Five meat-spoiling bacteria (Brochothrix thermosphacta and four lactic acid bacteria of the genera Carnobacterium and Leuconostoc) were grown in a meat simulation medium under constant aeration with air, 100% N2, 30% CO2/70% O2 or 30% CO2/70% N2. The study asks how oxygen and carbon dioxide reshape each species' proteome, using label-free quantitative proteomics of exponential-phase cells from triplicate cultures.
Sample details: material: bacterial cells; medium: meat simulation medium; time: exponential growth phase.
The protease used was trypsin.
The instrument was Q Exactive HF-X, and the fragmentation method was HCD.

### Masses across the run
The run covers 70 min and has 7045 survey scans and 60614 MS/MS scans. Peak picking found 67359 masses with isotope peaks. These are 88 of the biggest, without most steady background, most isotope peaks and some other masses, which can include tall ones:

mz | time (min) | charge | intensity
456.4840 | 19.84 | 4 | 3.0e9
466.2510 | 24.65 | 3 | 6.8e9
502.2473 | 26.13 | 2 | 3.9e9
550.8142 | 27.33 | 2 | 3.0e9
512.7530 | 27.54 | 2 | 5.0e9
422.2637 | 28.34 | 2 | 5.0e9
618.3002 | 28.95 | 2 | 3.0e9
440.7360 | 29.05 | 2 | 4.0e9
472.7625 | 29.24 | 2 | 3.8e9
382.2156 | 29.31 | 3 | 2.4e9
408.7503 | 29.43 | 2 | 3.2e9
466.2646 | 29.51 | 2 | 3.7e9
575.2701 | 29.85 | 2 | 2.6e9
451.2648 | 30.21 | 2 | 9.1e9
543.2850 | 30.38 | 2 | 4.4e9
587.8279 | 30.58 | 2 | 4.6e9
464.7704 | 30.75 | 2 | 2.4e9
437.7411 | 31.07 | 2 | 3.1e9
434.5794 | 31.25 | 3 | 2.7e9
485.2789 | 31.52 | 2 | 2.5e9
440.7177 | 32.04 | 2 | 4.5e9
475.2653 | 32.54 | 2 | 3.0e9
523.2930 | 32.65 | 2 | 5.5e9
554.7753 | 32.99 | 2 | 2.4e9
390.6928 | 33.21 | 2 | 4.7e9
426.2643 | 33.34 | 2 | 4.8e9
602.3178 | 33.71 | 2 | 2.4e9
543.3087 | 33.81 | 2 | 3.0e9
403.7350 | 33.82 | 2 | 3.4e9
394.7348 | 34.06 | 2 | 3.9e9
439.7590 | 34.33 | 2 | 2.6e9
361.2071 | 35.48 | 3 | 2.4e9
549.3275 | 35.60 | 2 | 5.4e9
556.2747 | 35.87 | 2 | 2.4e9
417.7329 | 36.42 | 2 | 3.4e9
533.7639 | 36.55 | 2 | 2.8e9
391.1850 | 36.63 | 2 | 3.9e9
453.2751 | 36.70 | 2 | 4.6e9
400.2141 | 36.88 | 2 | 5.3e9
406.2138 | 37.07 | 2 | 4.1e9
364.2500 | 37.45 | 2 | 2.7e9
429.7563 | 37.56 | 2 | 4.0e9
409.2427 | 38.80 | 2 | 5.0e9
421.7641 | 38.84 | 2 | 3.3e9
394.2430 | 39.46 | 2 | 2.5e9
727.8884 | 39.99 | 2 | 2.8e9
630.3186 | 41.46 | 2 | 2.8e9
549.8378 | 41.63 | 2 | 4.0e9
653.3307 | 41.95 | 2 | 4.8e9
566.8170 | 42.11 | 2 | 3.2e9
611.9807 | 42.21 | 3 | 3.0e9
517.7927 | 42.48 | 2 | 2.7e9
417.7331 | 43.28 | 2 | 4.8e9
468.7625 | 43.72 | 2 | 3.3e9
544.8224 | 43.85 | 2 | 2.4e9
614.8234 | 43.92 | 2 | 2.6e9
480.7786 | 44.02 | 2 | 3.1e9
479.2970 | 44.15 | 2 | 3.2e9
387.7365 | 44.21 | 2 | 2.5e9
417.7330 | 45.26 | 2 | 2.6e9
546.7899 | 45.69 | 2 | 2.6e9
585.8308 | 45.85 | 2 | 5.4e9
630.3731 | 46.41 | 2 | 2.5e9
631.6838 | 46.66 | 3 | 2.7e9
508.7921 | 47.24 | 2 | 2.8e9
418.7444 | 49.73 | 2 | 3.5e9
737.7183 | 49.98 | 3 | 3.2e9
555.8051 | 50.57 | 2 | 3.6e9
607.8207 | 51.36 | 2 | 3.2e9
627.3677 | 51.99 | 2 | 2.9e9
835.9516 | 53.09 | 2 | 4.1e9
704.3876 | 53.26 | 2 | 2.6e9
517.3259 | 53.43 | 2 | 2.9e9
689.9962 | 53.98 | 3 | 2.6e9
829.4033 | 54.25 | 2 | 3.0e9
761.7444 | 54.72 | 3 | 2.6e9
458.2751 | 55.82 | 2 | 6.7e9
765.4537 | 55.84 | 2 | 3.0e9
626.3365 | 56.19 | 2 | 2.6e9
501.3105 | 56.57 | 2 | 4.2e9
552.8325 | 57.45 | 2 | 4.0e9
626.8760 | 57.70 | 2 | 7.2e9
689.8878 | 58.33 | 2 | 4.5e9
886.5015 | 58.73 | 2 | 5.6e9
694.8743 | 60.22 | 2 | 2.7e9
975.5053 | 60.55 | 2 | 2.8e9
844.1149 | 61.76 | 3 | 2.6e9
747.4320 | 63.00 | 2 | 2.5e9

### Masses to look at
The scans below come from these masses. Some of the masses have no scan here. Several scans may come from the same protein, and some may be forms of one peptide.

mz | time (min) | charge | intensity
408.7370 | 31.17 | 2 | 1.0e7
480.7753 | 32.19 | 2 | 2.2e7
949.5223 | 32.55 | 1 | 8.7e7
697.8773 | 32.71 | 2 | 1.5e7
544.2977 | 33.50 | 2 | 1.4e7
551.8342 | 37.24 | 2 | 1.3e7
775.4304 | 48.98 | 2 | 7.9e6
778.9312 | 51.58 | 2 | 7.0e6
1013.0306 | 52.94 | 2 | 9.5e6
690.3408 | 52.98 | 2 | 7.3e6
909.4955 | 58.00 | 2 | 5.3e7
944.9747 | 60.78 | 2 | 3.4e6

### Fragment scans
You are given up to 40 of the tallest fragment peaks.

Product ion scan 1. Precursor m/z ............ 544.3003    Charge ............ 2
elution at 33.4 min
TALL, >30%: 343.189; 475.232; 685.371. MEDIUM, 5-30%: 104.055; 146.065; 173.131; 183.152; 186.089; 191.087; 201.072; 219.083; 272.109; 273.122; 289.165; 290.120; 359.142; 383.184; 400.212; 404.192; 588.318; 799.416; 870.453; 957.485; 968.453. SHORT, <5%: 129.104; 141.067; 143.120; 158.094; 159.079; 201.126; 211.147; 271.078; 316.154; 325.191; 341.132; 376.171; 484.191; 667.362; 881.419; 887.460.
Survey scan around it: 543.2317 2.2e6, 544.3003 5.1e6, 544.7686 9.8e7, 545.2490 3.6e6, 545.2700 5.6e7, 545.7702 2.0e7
Explained peaks:
588.318 → y5
887.460 → y8
201.126 → b2
316.154 → b3
173.131 → a2
Match: SLDLAQNAQK
Estimated confidence: 90%

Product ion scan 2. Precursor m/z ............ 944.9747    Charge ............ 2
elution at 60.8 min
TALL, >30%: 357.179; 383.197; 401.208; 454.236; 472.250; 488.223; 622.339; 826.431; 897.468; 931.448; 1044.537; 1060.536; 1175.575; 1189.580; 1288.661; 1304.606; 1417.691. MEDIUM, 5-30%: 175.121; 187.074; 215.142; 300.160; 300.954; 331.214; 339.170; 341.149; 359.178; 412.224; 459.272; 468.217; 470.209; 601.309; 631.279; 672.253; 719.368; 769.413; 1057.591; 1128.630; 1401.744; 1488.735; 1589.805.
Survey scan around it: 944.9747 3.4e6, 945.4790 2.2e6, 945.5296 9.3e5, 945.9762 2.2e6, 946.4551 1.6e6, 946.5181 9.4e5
Explained peaks:
175.121 → y1
331.214 → y3
459.272 → y4
622.339 → y5
769.413 → y6
826.431 → y7
897.468 → y8
1060.536 → y9
1189.580 → y10
1304.606 → y11
1417.691 → y12
1488.735 → y13
187.074 → b2
300.160 → b3
401.208 → b4
472.250 → b5
383.197 → b4-H2O
454.236 → b5-H2O
215.142 → internal-LT
Match: DALTALDEYAGFYQGVR
Estimated confidence: 99%

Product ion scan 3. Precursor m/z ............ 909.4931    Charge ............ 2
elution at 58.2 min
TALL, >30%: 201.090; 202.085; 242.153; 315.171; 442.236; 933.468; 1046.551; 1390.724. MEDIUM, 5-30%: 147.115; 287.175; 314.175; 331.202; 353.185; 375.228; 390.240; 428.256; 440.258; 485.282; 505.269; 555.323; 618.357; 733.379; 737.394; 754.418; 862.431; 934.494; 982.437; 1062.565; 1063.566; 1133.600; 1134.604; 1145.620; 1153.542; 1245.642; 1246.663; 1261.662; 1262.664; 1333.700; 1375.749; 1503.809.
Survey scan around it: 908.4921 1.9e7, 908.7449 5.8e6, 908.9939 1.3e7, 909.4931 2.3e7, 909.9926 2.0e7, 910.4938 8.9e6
Explained peaks:
147.115 → y1
390.240 → y4
505.269 → y5
618.357 → y6
733.379 → y7
862.431 → y8
933.468 → y9
1046.551 → y10
1145.620 → y11
1246.663 → y12
1333.700 → y13
1390.724 → y14
1503.809 → y15
202.085 → b2
315.171 → b3
428.256 → b4
485.282 → b5
754.418 → b8-H2O
287.175 → a3
Match: SNLLGSTVIAEDLDAATK
Estimated confidence: 99%
Further peaks fit a co-eluting peptide: AELQIQAEAMTAALVEK, charge 2, m/z 908.49; its peaks: b2 201.090, b3 314.175, y3 375.228, b4 442.236, b5 555.323, y10 1062.565, y11 1133.600, y12 1261.662

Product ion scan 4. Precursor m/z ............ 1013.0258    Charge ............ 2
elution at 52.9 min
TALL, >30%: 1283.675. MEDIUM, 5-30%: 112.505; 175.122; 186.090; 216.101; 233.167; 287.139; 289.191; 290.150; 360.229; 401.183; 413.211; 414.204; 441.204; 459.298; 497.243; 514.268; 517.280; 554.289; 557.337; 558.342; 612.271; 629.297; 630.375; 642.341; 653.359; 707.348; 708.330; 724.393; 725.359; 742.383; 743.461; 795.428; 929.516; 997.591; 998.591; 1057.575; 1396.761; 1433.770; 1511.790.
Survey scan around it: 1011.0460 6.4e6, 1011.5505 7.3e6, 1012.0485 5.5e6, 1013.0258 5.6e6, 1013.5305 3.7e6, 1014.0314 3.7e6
Explained peaks:
175.122 → y1
290.150 → y2
517.280 → y4
929.516 → y8
1057.575 → y9
1283.675 → y11
642.341 → y11++
1396.761 → y12
1511.790 → y13
216.101 → b2
287.139 → b3
401.183 → b4
514.268 → b5
629.297 → b6
742.383 → b7
497.243 → b5-NH3
612.271 → b6-NH3
725.359 → b7-NH3
186.090 → internal-NA
414.204 → internal-ANLD
Match: TNANLDLPEQGEIINIDR
Estimated confidence: 99%

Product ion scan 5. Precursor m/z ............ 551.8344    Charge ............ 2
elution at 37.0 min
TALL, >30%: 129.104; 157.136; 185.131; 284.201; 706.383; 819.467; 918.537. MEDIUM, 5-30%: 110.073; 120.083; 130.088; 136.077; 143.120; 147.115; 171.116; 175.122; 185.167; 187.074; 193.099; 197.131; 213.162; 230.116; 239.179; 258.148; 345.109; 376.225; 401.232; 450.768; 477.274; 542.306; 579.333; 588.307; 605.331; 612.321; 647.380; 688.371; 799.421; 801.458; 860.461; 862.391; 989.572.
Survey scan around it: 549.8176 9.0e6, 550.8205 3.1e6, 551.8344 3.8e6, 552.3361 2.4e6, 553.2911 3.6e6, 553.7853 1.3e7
Explained peaks:
147.115 → y1
376.225 → y3
477.274 → y4
605.331 → y5
706.383 → y6
819.467 → y7
918.537 → y8
989.572 → y9
185.131 → b2
284.201 → b3
129.104 → y1-H2O
130.088 → y1-NH3
258.148 → y2-NH3
588.307 → y5-NH3
688.371 → y6-H2O
801.458 → y7-H2O
401.232 → y7-H2O++
450.768 → y8-H2O++
157.136 → a2
143.120 → internal-AV-CO
171.116 → internal-AV
185.167 → internal-VL-CO
213.162 → internal-VL
230.116 → internal-TQ
Match: LAVLTQTTQK
Estimated confidence: 99%

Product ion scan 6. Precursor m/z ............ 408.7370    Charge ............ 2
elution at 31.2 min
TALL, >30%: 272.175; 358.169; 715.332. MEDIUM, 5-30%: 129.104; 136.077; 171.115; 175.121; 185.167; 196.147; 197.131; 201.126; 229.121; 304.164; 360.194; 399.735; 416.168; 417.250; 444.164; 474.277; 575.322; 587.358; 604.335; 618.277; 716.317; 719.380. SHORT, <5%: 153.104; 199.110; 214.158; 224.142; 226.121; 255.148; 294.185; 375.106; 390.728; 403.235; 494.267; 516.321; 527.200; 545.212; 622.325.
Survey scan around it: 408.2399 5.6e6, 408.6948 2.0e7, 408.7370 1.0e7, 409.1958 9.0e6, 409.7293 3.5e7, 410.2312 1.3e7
Explained peaks:
175.121 → y1
304.164 → y2
417.250 → y3
575.322 → y5
229.121 → y4-NH3++
224.142 → b2-H2O
214.158 → a2
Match: QLTGIER
Estimated confidence: 90%

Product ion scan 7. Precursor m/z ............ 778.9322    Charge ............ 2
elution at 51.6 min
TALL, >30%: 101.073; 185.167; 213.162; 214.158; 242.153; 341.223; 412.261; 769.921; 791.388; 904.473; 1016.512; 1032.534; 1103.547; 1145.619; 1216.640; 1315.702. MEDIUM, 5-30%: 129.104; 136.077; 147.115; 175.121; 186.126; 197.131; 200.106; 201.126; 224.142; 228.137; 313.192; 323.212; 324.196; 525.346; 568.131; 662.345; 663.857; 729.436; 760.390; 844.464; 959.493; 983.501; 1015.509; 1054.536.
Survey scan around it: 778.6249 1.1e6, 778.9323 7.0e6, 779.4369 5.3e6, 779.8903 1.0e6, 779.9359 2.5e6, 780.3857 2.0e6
Explained peaks:
147.115 → y1
662.345 → y6
791.388 → y7
904.473 → y8
1032.534 → y9
1145.619 → y10
213.162 → b2
341.223 → b3
412.261 → b4
525.346 → b5
129.104 → y1-H2O
201.126 → y2-NH3
1015.509 → y9-NH3
663.857 → y12-H2O++
323.212 → b3-H2O
324.196 → b3-NH3
185.167 → a2
200.106 → internal-QA
214.158 → internal-LQ-CO
242.153 → internal-LQ
313.192 → internal-LQA
101.073 → imm Q
Match: VLQALQIESEDLAK
Estimated confidence: 90%

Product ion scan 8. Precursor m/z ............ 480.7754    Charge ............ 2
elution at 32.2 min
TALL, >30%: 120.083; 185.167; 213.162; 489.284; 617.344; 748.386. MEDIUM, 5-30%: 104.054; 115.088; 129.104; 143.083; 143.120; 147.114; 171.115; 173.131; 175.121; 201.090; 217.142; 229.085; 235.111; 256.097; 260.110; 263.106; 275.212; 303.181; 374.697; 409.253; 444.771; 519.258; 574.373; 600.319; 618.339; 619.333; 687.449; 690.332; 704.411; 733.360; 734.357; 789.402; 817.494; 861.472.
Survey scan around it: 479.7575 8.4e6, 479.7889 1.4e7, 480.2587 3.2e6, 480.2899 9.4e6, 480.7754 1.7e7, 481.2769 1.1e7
Explained peaks:
175.121 → y1
489.284 → y4
617.344 → y5
748.386 → y6
374.697 → y6++
861.472 → y7
213.162 → b2
600.319 → y5-NH3
185.167 → a2
260.110 → internal-MQ
104.054 → imm M
Match: VLMQSQVR
Estimated confidence: 99%

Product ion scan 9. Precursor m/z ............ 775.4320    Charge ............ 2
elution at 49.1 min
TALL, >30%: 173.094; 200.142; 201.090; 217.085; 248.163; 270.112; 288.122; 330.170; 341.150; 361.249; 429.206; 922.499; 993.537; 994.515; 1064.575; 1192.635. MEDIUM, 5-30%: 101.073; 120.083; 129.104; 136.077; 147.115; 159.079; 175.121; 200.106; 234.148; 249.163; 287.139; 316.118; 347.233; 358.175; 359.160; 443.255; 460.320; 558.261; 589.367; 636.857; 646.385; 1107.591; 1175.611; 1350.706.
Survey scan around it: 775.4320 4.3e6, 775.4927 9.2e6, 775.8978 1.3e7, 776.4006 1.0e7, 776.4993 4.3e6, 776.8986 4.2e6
Explained peaks:
147.115 → y1
994.515 → y9
1107.591 → y10
217.085 → b2
330.170 → b3
443.255 → b4
129.104 → y1-H2O
200.142 → y2-H2O
101.073 → imm Q
120.083 → imm F
Match: SELLLSQTQFANAK
Estimated confidence: 90%
Further peaks fit a co-eluting peptide: AESAQAAFEDAVITK, charge 2, m/z 775.90; its peaks: b2 201.090, y2 248.163, b3 288.122, b4 359.160, y3 361.249, y4 460.320, b6 558.261, y6 646.385, y8 922.499, y9 993.537, y10 1064.575, y11 1192.635, y13 1350.706

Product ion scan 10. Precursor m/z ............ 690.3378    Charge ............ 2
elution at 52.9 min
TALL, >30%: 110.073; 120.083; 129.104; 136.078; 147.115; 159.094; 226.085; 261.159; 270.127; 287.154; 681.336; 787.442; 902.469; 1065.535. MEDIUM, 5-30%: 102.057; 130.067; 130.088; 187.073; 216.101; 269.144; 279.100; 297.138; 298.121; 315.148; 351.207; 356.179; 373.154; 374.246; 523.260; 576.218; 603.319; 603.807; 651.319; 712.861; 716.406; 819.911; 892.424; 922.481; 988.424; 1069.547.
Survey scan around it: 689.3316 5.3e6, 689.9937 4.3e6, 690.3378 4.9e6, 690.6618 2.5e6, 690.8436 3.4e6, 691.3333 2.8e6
Explained peaks:
147.115 → y1
261.159 → y2
374.246 → y3
603.319 → y5
716.406 → y6
787.442 → y7
902.469 → y8
1065.535 → y9
315.148 → b2
129.104 → y1-H2O
130.088 → y1-NH3
297.138 → b2-H2O
298.121 → b2-NH3
576.218 → b4-NH3
988.424 → b8-H2O
287.154 → a2
681.336 → precursor-H2O++
187.073 → internal-DA
279.100 → internal-YD
136.078 → imm Y
159.094 → imm W
Match: QWYDALNDLNK
Estimated confidence: 90%
Further peaks fit a co-eluting peptide: ENGEDVFAHFSAIQGDGFK, charge 3, m/z 690.00; its peaks: y3 351.207, y5 523.260, y6 651.319, y9 922.481, y10 1069.547

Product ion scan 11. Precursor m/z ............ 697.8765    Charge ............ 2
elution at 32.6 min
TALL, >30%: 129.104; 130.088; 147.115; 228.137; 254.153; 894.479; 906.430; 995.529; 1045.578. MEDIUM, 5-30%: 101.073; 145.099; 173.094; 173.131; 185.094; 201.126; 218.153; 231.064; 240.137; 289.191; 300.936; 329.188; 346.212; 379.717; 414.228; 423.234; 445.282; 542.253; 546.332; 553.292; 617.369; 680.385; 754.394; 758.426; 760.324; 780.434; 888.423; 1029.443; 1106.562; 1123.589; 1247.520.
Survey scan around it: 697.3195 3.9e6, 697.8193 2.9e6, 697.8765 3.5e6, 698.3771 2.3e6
Explained peaks:
147.115 → y1
218.153 → y2
346.212 → y3
445.282 → y4
546.332 → y5
617.369 → y6
780.434 → y7
894.479 → y8
995.529 → y9
1123.589 → y10
173.094 → b2
129.104 → y1-H2O
130.088 → y1-NH3
201.126 → y2-NH3
329.188 → y3-NH3
1106.562 → y10-NH3
553.292 → y10-H2O++
254.153 → b3-H2O
145.099 → a2
228.137 → internal-VQ
101.073 → imm Q
Match: ATVQTNYATVQAK
Estimated confidence: 99%

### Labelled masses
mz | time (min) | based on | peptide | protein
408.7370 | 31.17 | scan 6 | QLTGIER | smc
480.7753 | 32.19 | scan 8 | VLMQSQVR | smc
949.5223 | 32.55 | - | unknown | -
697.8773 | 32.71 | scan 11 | ATVQTNYATVQAK | smc
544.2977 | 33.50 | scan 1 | SLDLAQNAQK | smc
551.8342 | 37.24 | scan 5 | LAVLTQTTQK | smc
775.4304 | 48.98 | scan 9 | SELLLSQTQFANAK | smc
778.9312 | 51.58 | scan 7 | VLQALQIESEDLAK | smc
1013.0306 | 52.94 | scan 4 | TNANLDLPEQGEIINIDR | smc
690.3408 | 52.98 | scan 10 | QWYDALNDLNK | smc
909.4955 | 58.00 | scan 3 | SNLLGSTVIAEDLDAATK | smc
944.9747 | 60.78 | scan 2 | DALTALDEYAGFYQGVR | smc

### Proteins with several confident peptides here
- Scans 1, 2, 3, 4, 5, 6, 7, 8, 9, 10 and 11: 11 peptides of Chromosome partition protein Smc (smc, A0A9Q3SZ95). These scans cover residues 433-450, 475-485, 491-515, 585-591, 617-634, 685-694, 711-724, 747-760, 775-784 and 812-824 of its 1184 residues.